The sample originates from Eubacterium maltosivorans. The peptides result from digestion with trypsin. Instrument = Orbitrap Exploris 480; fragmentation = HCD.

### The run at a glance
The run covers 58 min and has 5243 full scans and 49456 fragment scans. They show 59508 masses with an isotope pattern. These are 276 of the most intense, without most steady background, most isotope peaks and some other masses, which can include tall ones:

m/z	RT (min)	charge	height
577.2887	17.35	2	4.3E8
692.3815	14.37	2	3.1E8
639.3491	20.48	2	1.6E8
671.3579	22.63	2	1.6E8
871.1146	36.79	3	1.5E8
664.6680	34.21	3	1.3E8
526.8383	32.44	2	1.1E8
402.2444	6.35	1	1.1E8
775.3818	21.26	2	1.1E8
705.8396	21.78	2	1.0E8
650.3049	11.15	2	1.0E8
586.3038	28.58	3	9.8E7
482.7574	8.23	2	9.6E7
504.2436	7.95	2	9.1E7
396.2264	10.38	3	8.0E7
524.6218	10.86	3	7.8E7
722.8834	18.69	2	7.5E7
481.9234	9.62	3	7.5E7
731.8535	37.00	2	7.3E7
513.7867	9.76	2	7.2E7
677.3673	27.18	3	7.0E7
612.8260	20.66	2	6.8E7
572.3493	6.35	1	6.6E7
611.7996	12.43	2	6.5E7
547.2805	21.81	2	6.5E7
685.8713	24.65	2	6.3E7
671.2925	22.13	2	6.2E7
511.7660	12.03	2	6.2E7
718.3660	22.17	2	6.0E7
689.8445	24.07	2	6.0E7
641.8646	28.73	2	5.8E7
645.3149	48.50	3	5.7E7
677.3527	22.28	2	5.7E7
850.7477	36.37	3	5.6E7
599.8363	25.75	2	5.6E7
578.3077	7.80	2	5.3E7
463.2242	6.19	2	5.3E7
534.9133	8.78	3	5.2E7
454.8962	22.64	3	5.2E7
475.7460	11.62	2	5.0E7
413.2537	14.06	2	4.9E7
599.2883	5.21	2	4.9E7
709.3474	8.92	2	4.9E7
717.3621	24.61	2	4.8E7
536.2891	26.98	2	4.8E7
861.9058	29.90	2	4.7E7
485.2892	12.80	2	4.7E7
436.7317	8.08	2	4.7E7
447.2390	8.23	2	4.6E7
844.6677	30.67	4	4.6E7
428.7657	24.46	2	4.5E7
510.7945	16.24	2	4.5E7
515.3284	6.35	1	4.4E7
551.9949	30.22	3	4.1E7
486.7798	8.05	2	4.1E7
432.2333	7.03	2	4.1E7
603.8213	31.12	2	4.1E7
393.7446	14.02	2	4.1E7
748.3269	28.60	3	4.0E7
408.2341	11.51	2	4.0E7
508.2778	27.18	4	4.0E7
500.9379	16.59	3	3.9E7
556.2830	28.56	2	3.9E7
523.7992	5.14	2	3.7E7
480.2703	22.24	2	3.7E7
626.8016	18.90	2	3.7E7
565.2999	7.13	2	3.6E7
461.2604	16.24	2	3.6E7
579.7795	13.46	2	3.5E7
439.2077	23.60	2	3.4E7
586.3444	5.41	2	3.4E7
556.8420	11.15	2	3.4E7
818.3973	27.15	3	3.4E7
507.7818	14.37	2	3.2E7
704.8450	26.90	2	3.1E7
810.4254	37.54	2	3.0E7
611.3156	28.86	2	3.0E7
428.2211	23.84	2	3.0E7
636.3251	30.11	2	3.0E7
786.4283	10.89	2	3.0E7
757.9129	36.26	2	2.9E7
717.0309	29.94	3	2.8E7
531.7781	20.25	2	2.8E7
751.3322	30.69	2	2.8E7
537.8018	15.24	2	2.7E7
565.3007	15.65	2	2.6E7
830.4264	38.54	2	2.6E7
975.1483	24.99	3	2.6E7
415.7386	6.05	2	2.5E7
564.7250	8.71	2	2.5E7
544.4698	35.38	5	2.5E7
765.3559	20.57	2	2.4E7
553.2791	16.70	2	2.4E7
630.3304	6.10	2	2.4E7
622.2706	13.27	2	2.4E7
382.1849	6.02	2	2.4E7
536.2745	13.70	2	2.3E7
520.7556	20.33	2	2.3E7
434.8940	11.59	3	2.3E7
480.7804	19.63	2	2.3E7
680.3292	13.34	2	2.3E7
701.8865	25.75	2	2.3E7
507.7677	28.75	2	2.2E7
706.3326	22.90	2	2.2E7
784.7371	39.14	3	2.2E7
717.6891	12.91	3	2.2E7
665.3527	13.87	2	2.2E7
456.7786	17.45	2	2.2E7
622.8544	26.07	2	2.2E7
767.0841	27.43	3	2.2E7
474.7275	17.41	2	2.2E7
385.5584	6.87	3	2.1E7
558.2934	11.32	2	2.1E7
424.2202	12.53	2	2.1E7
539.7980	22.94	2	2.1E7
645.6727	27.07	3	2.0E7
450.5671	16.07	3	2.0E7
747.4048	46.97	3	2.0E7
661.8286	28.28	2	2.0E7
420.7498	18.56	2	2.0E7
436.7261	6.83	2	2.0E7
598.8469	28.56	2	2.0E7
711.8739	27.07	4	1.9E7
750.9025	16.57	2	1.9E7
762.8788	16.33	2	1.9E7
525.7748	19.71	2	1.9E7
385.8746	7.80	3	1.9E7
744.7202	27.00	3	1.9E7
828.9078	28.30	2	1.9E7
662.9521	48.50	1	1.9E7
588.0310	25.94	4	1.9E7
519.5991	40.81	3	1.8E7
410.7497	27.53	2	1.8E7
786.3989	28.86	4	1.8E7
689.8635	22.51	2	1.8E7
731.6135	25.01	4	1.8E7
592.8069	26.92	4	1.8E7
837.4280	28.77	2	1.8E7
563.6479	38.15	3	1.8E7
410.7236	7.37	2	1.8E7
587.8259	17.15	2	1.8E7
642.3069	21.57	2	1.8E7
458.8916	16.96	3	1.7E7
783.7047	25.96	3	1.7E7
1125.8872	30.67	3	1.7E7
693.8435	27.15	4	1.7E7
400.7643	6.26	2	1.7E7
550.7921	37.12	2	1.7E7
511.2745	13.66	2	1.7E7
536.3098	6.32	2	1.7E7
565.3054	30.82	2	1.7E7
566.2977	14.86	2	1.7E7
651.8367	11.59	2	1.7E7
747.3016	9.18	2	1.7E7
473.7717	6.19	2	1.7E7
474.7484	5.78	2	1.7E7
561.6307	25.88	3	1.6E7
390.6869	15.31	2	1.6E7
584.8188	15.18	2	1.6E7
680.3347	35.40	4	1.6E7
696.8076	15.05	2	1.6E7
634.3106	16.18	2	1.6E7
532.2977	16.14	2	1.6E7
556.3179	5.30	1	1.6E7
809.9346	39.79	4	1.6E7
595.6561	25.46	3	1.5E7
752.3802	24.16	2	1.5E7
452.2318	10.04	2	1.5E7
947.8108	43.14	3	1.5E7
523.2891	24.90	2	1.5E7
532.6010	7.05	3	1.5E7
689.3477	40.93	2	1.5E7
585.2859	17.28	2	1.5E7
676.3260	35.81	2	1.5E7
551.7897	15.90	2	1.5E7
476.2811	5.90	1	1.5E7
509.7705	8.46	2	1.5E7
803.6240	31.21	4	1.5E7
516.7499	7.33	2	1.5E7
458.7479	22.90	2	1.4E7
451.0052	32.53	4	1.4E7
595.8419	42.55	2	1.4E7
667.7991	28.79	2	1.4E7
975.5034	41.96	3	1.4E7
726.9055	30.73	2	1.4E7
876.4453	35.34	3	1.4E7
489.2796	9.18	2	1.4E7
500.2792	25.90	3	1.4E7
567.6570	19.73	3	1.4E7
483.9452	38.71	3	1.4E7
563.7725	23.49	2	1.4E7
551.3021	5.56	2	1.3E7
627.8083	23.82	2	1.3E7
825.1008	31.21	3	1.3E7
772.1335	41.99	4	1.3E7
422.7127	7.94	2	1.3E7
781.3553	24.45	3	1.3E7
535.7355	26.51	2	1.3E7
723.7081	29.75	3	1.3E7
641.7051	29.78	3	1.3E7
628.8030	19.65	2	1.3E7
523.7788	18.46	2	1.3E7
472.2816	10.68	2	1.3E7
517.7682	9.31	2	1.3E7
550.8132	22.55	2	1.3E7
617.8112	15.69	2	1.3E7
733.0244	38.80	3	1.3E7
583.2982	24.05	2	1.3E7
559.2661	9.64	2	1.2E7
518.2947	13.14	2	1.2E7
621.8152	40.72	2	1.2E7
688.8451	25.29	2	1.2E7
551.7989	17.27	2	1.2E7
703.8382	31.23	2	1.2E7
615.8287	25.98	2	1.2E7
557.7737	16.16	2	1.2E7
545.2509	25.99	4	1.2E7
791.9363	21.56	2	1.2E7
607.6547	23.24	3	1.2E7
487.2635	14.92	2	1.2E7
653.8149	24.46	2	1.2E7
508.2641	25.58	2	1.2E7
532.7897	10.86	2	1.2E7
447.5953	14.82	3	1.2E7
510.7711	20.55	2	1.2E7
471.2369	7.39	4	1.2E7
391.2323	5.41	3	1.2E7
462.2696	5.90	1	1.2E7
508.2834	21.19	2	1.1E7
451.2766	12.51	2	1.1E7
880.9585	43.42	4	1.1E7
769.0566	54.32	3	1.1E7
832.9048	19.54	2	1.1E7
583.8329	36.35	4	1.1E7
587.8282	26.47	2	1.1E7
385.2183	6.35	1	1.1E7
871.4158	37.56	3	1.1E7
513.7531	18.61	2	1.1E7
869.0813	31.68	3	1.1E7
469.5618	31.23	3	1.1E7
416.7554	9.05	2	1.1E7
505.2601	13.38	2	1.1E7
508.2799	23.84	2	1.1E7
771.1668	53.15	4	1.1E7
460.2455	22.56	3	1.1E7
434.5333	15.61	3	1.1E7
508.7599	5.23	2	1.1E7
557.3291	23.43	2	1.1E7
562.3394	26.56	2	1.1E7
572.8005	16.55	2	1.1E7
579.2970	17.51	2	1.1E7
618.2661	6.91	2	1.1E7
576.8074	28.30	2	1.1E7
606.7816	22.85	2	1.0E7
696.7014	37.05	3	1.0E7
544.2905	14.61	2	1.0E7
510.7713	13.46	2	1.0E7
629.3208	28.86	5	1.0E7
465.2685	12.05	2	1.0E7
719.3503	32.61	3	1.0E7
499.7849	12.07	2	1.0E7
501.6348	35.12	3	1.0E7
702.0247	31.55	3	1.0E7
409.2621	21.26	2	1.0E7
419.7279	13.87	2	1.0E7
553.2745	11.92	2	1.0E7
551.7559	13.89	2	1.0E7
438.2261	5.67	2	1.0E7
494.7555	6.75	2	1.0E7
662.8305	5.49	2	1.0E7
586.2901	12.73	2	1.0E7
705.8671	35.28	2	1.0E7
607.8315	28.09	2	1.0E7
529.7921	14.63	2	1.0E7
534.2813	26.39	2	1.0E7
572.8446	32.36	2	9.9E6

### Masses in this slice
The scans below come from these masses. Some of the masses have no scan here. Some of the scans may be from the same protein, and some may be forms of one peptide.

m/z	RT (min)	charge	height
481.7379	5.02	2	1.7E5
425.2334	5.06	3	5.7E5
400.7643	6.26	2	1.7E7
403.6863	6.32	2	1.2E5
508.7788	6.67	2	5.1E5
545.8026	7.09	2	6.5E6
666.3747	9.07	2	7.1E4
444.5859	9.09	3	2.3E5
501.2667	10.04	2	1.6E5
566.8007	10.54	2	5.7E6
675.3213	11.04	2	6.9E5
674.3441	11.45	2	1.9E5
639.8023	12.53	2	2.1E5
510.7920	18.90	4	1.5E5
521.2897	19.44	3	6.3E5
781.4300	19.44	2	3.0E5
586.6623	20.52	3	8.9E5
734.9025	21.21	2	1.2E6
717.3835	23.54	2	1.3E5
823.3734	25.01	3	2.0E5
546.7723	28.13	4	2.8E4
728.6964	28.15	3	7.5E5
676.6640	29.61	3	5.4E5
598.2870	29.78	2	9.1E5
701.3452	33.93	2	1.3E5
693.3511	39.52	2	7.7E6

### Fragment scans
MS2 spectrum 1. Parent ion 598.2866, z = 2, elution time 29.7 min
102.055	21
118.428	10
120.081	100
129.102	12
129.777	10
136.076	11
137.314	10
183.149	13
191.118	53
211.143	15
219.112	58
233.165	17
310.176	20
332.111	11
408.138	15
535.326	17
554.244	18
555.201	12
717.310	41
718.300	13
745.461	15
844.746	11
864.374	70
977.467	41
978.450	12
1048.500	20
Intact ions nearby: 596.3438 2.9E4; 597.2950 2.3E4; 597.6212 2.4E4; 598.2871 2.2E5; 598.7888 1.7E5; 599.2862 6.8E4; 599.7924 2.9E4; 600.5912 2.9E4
Annotated peaks: y2 +YK at 310.176, y4 +DE at 554.244, y5 +Y at 717.310, y6 +F at 864.374, y7 +I at 977.467, y8 +A at 1048.500, b2 +FA at 219.112, y1-H2O at 129.102, a2 at 191.118, int. YDE at 408.138, immonium E at 102.055, immonium F at 120.081, immonium Y at 136.076
Best hit: FAIFYDEYK - 99%
Protein: LacI family transcriptional regulator (CPZ25_001705, A0A4V1GLK2)

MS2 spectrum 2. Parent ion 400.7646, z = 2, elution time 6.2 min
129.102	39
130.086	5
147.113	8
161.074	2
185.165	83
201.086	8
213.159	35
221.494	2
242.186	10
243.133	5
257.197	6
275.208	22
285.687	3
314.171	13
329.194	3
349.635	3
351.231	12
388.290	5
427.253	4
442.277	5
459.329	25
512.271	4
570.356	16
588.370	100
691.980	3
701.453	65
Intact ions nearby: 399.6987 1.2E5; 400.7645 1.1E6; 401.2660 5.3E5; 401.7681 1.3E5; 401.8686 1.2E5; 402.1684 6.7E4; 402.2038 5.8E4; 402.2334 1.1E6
Annotated peaks: y1 +K at 147.113, y2 +K at 275.208, y3 +I at 388.290, y4 +A at 459.329, y5 +E at 588.370, y6 +L at 701.453, y6^2+ at 351.231, b2 +VL at 213.159, y1-H2O at 129.102, y1-NH3 at 130.086, y2-H2O at 257.197, y5-H2O at 570.356, y5-H2O^2+ at 285.687, a2 at 185.165, int. EA at 201.086, int. IK at 242.186, int. LE at 243.133, int. LEA at 314.171, int. LEAI at 427.253
Best hit: VLEAIKK - 98%
Protein: LacI family transcriptional regulator (CPZ25_001705, A0A4V1GLK2)

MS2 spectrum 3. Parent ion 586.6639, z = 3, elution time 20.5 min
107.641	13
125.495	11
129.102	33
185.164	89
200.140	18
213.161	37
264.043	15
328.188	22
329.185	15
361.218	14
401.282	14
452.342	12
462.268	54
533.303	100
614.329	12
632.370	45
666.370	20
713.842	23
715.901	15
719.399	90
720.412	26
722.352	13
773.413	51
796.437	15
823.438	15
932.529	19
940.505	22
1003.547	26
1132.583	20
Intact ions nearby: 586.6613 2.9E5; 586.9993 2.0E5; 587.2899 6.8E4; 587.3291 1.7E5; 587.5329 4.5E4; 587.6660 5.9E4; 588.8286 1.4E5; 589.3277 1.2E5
Annotated peaks: y3 +VSR at 361.218, y4 +T at 462.268, y5 +A at 533.303, y6 +V at 632.370, y7 +S at 719.399, y9 +NV at 932.529, y10 +A at 1003.547, y11 +E at 1132.583, y13^2+ +AK at 666.370, y14^2+ +V at 715.901, y15^2+ +D at 773.413, b2 +IV at 213.161, b3 +D at 328.188, b9 at 940.505, a2 at 185.164, int. AK at 200.140
Best hit: IVDVAKEANVSVATVSR - 99%
Protein: LacI family transcriptional regulator (CPZ25_001705, A0A4V1GLK2)

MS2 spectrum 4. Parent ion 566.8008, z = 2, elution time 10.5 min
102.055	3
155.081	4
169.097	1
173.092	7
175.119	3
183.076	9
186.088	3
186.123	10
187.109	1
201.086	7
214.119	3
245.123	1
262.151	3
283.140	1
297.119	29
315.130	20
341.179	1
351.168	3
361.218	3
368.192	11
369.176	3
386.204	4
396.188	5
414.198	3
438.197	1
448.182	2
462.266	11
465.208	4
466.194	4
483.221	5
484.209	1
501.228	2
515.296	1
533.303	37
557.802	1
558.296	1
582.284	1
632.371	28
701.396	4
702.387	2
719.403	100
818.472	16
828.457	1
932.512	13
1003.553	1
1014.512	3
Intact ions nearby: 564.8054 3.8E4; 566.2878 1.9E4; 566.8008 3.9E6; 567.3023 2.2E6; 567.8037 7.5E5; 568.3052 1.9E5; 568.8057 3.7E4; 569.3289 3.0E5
Compared with scan 3, this peptide measures about 625.38 Da lighter. The peaks in common include that scan's y3, y4, y5, y6, y7, y9 and y10. Moved by the same mass: that scan's b9 to 315.130 (b3 here).
Annotated peaks: y1 +R at 175.119, y2 +S at 262.151, y3 +V at 361.218, y4 +T at 462.266, y5 +A at 533.303, y6 +V at 632.371, y7 +S at 719.403, y8 +V at 818.472, y9 +N at 932.512, y10 +A at 1003.553, b2 +EA at 201.086, b3 +N at 315.130, b4 +V at 414.198, b5 +S at 501.228, y2-NH3 at 245.123, y5-H2O at 515.296, y7-H2O at 701.396, b2-H2O at 183.076, b3-H2O at 297.119, b4-H2O at 396.188, b5-H2O at 483.221, b6-H2O at 582.284, a1 at 102.055, a2 at 173.092, a4 at 386.204, int. VS-H2O at 169.097, int. AN at 186.088, int. NV-CO at 186.123, int. VS at 187.109, int. NV at 214.119
Best hit: EANVSVATVSR - 99%
Protein: LacI family transcriptional regulator (CPZ25_001705, A0A4V1GLK2)

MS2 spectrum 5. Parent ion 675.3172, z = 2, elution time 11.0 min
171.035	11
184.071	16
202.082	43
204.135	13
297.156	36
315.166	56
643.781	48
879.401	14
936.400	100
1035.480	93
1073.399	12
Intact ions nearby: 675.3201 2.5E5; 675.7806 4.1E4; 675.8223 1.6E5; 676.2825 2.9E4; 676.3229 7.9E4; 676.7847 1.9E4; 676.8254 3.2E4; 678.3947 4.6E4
Annotated peaks: y2 +GK at 204.135, y8 at 879.401, y9 +G at 936.400, y10 +V at 1035.480, b2 +NS at 202.082, b3 +I at 315.166, b2-H2O at 184.071, b3-H2O at 297.156
Best hit: NSIVGSGC(+71.04)EVEGK - 35%
Protein: Glucose-1-phosphate adenylyltransferase subunit GlgD (glgD, A0A4P9C804), if the peptide is right

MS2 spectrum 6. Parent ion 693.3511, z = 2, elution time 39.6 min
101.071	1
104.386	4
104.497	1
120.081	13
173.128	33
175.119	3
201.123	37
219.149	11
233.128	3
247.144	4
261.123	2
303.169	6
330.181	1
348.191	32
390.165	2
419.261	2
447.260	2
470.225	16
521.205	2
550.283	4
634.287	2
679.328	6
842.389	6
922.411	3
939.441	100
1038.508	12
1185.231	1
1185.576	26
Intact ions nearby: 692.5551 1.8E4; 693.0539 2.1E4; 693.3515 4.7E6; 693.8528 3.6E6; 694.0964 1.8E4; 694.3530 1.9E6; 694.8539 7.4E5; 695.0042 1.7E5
Annotated peaks: y1 +R at 175.119, y4 +MLM at 550.283, y5 +E at 679.328, y6 +Y at 842.389, y7 +P at 939.441, y7^2+ at 470.225, y8 +V at 1038.508, y9 +F at 1185.576, b2 +TV at 201.123, b3 +F at 348.191, b4 +V at 447.260, y7-NH3 at 922.411, b3-H2O at 330.181, a2 at 173.128, a4 at 419.261, int. VF-CO at 219.149, int. PY-CO at 233.128, int. VF at 247.144, int. PY at 261.123, int. PYE at 390.165, int. PYEM at 521.205, int. PYEML at 634.287, immonium F at 120.081
Best hit: TVFVPYEMLMR - 99%
Protein: LacI family transcriptional regulator (CPZ25_001705, A0A4V1GLK2)

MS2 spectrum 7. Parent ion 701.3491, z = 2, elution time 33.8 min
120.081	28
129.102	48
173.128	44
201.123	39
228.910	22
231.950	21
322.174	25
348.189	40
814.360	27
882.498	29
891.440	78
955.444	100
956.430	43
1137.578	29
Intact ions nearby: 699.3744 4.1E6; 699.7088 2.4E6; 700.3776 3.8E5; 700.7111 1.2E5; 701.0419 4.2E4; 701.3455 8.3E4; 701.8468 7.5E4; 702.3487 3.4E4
Annotated peaks: y7 at 955.444, b2 +TV at 201.123, b3 +F at 348.189, y7-CH4SO at 891.440, y9-CH4SO at 1137.578, a2 at 173.128, immonium F at 120.081
Best hit: TVFVPYEMLM(+15.99)R - 45%; alternatively TVFVPYEM(+15.99)LMR - 45%
Same sequence; the site is what is uncertain.
Protein: LacI family transcriptional regulator (CPZ25_001705, A0A4V1GLK2)

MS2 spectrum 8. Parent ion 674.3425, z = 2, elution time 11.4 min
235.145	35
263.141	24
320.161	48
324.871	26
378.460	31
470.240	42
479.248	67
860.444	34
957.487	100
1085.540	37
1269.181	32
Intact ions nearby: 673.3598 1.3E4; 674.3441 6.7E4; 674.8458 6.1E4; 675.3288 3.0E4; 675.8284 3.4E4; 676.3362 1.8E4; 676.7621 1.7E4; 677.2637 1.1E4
Annotated peaks: y7 at 860.444, y8 +P at 957.487, y8^2+ at 479.248, y10 +GA at 1085.540, b2 +VY at 263.141, b3 +G at 320.161, b5-H2O at 470.240, a2 at 235.145
Best hit: VYGAPHTGYINR - 90%
Protein: Glucose-1-phosphate adenylyltransferase subunit GlgD (glgD, A0A4P9C804)

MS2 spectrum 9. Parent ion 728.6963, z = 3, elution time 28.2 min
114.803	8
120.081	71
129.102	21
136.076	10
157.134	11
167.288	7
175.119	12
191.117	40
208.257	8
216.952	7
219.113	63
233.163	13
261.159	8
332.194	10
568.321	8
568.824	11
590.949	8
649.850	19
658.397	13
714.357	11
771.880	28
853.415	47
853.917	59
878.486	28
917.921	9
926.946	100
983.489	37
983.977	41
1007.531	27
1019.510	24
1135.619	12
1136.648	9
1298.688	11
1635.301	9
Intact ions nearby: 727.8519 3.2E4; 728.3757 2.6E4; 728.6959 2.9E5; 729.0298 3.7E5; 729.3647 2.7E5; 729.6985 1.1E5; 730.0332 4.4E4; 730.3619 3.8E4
Annotated peaks: y1 +R at 175.119, y5 at 658.397, y7 +GY at 878.486, y8 +E at 1007.531, y9 +K at 1135.619, y9^2+ at 568.321, y10 +Y at 1298.688, y10^2+ at 649.850, y11^2+ +E at 714.357, y12^2+ +D at 771.880, y13^2+ +Y at 853.415, y14^2+ +F at 926.946, y15^2+ +I at 983.489, b2 +FA at 219.113, b3 +I at 332.194, a2 at 191.117, int. IF-CO at 233.163, int. IF at 261.159, immonium F at 120.081, immonium Y at 136.076, y13^2+ iso1 at 853.917
Best hit: FAIFYDEYKEGYINQKR - 99%
Protein: LacI family transcriptional regulator (CPZ25_001705, A0A4V1GLK2)

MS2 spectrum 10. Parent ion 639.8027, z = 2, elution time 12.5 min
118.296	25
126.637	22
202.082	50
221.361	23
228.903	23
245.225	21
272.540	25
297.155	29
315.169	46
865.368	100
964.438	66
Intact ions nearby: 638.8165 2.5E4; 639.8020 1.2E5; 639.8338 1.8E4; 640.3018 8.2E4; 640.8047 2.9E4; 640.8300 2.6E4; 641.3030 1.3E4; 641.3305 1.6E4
Annotated peaks: y9 at 865.368, y10 +V at 964.438, b2 +NS at 202.082, b3 +I at 315.169, b3-H2O at 297.155
Best hit: NSIVGSGCEVEGK - 90%
Protein: Glucose-1-phosphate adenylyltransferase subunit GlgD (glgD, A0A4P9C804)

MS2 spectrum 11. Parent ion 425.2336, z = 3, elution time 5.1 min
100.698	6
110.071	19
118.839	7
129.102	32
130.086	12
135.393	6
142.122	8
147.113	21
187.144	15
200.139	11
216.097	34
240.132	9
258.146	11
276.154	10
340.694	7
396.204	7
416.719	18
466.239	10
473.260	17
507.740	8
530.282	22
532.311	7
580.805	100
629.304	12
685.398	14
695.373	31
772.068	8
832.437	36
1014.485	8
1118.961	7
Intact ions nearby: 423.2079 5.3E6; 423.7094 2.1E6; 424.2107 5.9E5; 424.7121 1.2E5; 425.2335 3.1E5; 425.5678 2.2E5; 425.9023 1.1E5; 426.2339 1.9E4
Annotated peaks: y1 +K at 147.113, y2 +E at 276.154, y4 +QK at 532.311, y5 +Y at 695.373, y6 +H at 832.437, y6^2+ at 416.719, y7^2+ +I at 473.260, y8^2+ +N at 530.282, y9^2+ +T at 580.805, y1-H2O at 129.102, y1-NH3 at 130.086, y2-H2O at 258.146, a2 at 187.144, int. TN at 216.097, int. TNIH at 466.239, immonium H at 110.071
Best hit: ITNIHYQKEK - 99%
Protein: Glucose-1-phosphate adenylyltransferase subunit GlgD (glgD, A0A4P9C804)

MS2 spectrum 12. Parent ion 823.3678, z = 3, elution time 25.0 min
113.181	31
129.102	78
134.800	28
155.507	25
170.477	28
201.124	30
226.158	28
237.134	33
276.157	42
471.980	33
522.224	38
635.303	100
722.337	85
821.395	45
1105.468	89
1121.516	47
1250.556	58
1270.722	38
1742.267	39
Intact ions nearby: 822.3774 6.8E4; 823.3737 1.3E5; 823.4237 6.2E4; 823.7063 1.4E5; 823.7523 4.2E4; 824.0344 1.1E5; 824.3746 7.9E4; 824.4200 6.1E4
Annotated peaks: y2 +EK at 276.157, y4 +MD at 522.224, y6 +SI at 722.337, y7 +V at 821.395, y10 +DGQ at 1121.516, y11 +E at 1250.556, b5 at 635.303, b9 at 1105.468, y1-H2O at 129.102, int. SI at 201.124
Best hit: VYKEDPEEDIEDGQVSIMDEK - 90%
Protein: DNA gyrase subunit A (gyrA, A0A4P9C9J7)

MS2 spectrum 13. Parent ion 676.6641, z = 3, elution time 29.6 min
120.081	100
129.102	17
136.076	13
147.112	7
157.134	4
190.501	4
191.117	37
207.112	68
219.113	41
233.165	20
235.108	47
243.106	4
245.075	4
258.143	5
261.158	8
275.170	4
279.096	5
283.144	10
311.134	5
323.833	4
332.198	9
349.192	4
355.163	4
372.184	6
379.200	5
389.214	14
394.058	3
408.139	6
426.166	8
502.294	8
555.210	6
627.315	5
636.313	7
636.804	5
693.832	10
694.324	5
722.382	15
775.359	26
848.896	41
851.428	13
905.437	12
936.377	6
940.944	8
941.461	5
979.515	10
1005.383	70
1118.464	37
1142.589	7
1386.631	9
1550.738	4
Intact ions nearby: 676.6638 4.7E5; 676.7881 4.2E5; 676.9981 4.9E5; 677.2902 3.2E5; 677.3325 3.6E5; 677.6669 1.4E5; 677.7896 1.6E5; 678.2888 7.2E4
Relative to scan 9, the neutral mass is about 156.10 Da lighter. The peaks in common include that scan's b2 and b3. Shifted by that mass: scan 9's y5 to 502.294 (y4 here), y7 to 722.382 (y6 here), y8 to 851.428 (y7 here), y9 to 979.515 (y8 here), y10 to 1142.589 (y9 here).
Annotated peaks: y1 +K at 147.112, y2 +Q at 275.170, y3 +N at 389.214, y4 +I at 502.294, y6 +GY at 722.382, y7 +E at 851.428, y8 +K at 979.515, y9 +Y at 1142.589, y10^2+ +E at 636.313, y11 +D at 1386.631, y11^2+ at 693.832, y12^2+ +Y at 775.359, y13^2+ +F at 848.896, y14^2+ +I at 905.437, y15^2+ +A at 940.944, b2 +FA at 219.113, b3 +I at 332.198, y1-H2O at 129.102, y2-NH3 at 258.143, y3-NH3 at 372.184, y10-H2O^2+ at 627.315, a2 at 191.117, int. IF-CO at 233.165, int. NQ at 243.106, int. DE at 245.075, int. IF at 261.158, int. YD at 279.096, int. YDE at 408.139, int. FYD at 426.166, int. FYDE at 555.210, immonium F at 120.081, immonium Y at 136.076
Best hit: FAIFYDEYKEGYINQK - 99%
Protein: LacI family transcriptional regulator (CPZ25_001705, A0A4V1GLK2)

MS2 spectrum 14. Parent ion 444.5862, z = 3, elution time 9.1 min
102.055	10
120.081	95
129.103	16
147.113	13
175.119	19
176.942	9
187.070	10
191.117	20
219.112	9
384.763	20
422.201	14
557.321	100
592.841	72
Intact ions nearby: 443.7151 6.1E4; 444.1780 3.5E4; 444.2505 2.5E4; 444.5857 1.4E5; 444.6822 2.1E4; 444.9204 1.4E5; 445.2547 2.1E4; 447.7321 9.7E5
Annotated peaks: y1 +R at 175.119, y6^2+ at 384.763, y9^2+ +SEE at 557.321, y10^2+ +A at 592.841, b2 +FA at 219.112, a2 at 191.117, immonium E at 102.055, immonium F at 120.081
Best hit: FASEEVRPLKR - 90%
Protein: DNA gyrase subunit A (gyrA, A0A4P9C9J7)

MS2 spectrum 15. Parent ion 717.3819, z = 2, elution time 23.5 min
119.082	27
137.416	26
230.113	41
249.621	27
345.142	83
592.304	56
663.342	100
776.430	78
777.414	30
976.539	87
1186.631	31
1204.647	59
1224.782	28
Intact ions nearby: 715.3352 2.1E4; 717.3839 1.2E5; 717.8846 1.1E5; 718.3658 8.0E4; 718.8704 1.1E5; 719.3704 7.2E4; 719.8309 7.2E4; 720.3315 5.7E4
Annotated peaks: y6 at 592.304, y7 +A at 663.342, y8 +L at 776.430, y10 +SI at 976.539, y12 +DL at 1204.647, b2 +TQ at 230.113, b3 +D at 345.142, y12-H2O at 1186.631
Best hit: TQDLSILAGSSSVR - 90%
Protein: Glucose-1-phosphate adenylyltransferase subunit GlgD (glgD, A0A4P9C804)

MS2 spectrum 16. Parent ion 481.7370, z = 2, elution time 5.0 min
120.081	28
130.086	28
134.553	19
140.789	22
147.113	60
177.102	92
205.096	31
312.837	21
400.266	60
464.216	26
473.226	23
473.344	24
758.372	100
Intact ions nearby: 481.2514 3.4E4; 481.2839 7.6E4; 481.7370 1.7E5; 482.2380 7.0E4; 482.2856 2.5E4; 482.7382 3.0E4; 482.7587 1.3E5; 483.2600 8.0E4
Annotated peaks: y3 +PKR at 400.266, y6 +DNE at 758.372, b2 +GF at 205.096, a2 at 177.102, precursor-NH3^2+ at 473.226, immonium F at 120.081
Best hit: GFDNEPKR - 80%
Protein: Cytochrome C551 (CPZ25_003395, A0A4P9C727), if the peptide is right

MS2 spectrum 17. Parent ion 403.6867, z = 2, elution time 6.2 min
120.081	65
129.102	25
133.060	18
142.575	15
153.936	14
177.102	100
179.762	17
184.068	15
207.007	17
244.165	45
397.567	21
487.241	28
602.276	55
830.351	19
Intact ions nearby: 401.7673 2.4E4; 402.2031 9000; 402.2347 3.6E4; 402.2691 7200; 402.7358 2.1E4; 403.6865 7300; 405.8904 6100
Annotated peaks: y2 +PK at 244.165, y5 +DNE at 602.276, y1-H2O at 129.102, a2 at 177.102, immonium F at 120.081
Best hit: GFDNEPK - 90%
Protein: Cytochrome C551 (CPZ25_003395, A0A4P9C727)

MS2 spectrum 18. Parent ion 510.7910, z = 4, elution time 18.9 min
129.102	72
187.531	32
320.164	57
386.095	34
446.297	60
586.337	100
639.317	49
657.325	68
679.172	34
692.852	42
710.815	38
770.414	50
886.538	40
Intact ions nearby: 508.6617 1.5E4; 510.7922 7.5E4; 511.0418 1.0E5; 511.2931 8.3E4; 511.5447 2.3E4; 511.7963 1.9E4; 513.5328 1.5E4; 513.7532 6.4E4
Annotated peaks: y4 at 446.297, y11^2+ at 586.337, b6 at 657.325, b7 +L at 770.414, y1-H2O at 129.102, b6-H2O at 639.317, b6-H2O^2+ at 320.164
Best hit: IRDNASLVGTKDNPIVLSK - 90%
Protein: Glucose-1-phosphate adenylyltransferase subunit GlgD (glgD, A0A4P9C804)

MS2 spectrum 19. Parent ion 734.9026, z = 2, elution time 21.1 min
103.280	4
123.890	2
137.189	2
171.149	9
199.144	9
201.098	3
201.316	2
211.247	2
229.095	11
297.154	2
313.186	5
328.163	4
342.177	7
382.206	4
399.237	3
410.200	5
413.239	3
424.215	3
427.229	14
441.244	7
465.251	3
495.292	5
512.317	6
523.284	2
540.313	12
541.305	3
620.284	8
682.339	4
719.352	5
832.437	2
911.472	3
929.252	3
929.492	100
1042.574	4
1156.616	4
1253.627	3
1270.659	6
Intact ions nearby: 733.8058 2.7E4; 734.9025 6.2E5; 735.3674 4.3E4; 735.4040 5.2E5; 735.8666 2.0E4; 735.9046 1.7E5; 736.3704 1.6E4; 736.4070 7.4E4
Annotated peaks: y5 at 620.284, y6 +V at 719.352, y7 +L at 832.437, y8 +P at 929.492, y8^2+ at 465.251, y9 +I at 1042.574, y10 +N at 1156.616, y11 +N at 1270.659, b2 +VV at 199.144, b3 +N at 313.186, b4 +N at 427.229, b5 +I at 540.313, y8-H2O at 911.472, y11-NH3 at 1253.627, b4-NH3 at 410.200, b5-NH3 at 523.284, a2 at 171.149, a4 at 399.237, a5 at 512.317, int. VNN at 328.163, int. NNI at 342.177, int. VNNI at 441.244, int. PLVNEE at 682.339
Best hit: VVNNIPLVNEETK - 99%
Protein: LacI family transcriptional regulator (CPZ25_001705, A0A4V1GLK2)

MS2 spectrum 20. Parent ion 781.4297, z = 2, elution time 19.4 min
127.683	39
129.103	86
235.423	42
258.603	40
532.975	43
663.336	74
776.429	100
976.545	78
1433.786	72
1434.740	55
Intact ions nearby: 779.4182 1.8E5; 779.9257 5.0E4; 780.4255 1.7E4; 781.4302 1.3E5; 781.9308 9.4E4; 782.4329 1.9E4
Against scan 15, this peptide measures about 128.10 Da heavier. Recurring here: scan 15's y7, y8 and y10.
Annotated peaks: y7 at 663.336, y8 +L at 776.429, y10 +SI at 976.545, y14 at 1433.786
Best hit: KTQDLSILAGSSSVR - 90%
Protein: Glucose-1-phosphate adenylyltransferase subunit GlgD (glgD, A0A4P9C804)

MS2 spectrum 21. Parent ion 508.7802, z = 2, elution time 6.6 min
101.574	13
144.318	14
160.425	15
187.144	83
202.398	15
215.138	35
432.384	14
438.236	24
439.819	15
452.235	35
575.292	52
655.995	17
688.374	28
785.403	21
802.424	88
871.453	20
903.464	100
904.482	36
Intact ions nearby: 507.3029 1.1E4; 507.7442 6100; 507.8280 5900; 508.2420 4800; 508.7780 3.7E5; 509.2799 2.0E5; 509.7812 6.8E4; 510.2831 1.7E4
Compared with scan 11, the neutral mass is about 257.13 Da lighter. Moved by the same mass, divided by the ion's charge: that scan's y5 to 438.236 (y3 here), y6 to 575.292 (y4 here), y9^2+ to 452.235 (y7^2+ here).
Annotated peaks: y3 +YQK at 438.236, y4 +H at 575.292, y5 +I at 688.374, y6 +N at 802.424, y7 +T at 903.464, y7^2+ at 452.235, b2 +IT at 215.138, a2 at 187.144
Best hit: ITNIHYQK - 99%
Protein: Glucose-1-phosphate adenylyltransferase subunit GlgD (glgD, A0A4P9C804)

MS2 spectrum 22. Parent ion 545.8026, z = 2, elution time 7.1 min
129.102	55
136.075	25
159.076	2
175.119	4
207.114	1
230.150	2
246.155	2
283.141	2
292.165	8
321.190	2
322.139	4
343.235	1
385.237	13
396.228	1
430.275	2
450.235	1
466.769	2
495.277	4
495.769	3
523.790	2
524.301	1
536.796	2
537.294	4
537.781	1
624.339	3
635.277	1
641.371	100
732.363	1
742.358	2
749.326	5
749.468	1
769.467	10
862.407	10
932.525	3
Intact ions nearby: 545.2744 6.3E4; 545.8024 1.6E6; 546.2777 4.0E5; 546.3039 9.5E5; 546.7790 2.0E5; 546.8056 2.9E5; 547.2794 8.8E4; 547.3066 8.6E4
Annotated peaks: y1 +R at 175.119, y2 +A at 246.155, y4 +AI at 430.275, y6 +PN at 641.371, y6^2+ at 321.190, y7 +K at 769.467, y7^2+ at 385.237, y8 +Y at 932.525, y8^2+ at 466.769, y9^2+ +G at 495.277, b2 +TG at 159.076, b3 +Y at 322.139, b4 +K at 450.235, b7 +PNA at 732.363, y6-NH3 at 624.339, precursor-H2O^2+ at 536.796, precursor-NH3^2+ at 537.294, int. PNA at 283.141, int. YK at 292.165, immonium Y at 136.075
Best hit: TGYKPNAIAR - 99%
Protein: LacI family transcriptional regulator (CPZ25_001705, A0A4V1GLK2)
Likely interfering peptide: TKLNEMAER [z=2] - b2 at 230.150, b3 at 343.235, y5 at 635.277, y6 at 749.326, y7 at 862.407

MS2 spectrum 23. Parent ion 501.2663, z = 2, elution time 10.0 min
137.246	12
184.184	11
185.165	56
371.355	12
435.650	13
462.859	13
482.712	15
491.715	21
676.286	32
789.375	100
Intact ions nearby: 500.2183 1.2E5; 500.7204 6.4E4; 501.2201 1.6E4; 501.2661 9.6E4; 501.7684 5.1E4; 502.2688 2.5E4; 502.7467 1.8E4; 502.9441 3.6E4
Annotated peaks: y5 at 676.286, y6 +L at 789.375, a2 at 185.165
Best hit: VILEDQER - 90%
Protein: Nuclease SbcCD subunit D (sbcD, A0A4V1GM64)

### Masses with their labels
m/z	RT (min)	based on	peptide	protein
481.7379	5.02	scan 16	GFDNEPKR (uncertain)	Cytochrome C551 (A0A4P9C727), if the peptide is right
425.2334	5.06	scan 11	ITNIHYQKEK	glgD
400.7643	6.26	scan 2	VLEAIKK	LacI family transcriptional regulator (A0A4V1GLK2)
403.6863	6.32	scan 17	GFDNEPK	Cytochrome C551 (A0A4P9C727)
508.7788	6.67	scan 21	ITNIHYQK	glgD
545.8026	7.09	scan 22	TGYKPNAIAR	LacI family transcriptional regulator (A0A4V1GLK2)
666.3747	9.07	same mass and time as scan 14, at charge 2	FASEEVRPLKR	gyrA
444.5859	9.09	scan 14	FASEEVRPLKR	gyrA
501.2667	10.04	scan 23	VILEDQER	sbcD
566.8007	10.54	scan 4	EANVSVATVSR	LacI family transcriptional regulator (A0A4V1GLK2)
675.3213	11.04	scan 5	NSIVGSGC(+71.04)EVEGK (only a guess)	glgD, if the peptide is right
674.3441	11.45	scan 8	VYGAPHTGYINR	glgD
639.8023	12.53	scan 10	NSIVGSGCEVEGK	glgD
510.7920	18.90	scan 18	IRDNASLVGTKDNPIVLSK	glgD
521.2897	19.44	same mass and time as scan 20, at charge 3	KTQDLSILAGSSSVR	glgD
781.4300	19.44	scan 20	KTQDLSILAGSSSVR	glgD
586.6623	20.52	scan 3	IVDVAKEANVSVATVSR	LacI family transcriptional regulator (A0A4V1GLK2)
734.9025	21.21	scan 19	VVNNIPLVNEETK	LacI family transcriptional regulator (A0A4V1GLK2)
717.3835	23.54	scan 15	TQDLSILAGSSSVR	glgD
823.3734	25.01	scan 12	VYKEDPEEDIEDGQVSIMDEK	gyrA
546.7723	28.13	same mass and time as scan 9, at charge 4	FAIFYDEYKEGYINQKR	LacI family transcriptional regulator (A0A4V1GLK2)
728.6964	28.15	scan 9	FAIFYDEYKEGYINQKR	LacI family transcriptional regulator (A0A4V1GLK2)
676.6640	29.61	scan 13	FAIFYDEYKEGYINQK	LacI family transcriptional regulator (A0A4V1GLK2)
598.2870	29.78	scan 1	FAIFYDEYK	LacI family transcriptional regulator (A0A4V1GLK2)
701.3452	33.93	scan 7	TVFVPYEMLM(+15.99)R (site uncertain)	LacI family transcriptional regulator (A0A4V1GLK2)
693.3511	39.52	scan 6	TVFVPYEMLMR	LacI family transcriptional regulator (A0A4V1GLK2)

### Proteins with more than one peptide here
- Scans 1, 2, 3, 4, 6, 7, 9, 13, 19 and 22: 9 peptides of LacI family transcriptional regulator (CPZ25_001705, A0A4V1GLK2). These scans cover residues 5-34, 37-53, 180-196 and 318-328 of its 337 residues.
- Scans 8, 10, 11, 15, 18, 20 and 21: 7 peptides of Glucose-1-phosphate adenylyltransferase subunit GlgD (glgD, A0A4P9C804). These scans cover residues 80-94, 175-184, 229-240, 290-302 and 348-366 of its 370 residues. Scan 5 may belong here too.
- Scans 12 and 14: 2 peptides of DNA gyrase subunit A (gyrA, A0A4P9C9J7). These scans cover residues 681-691 and 814-834 of its 834 residues.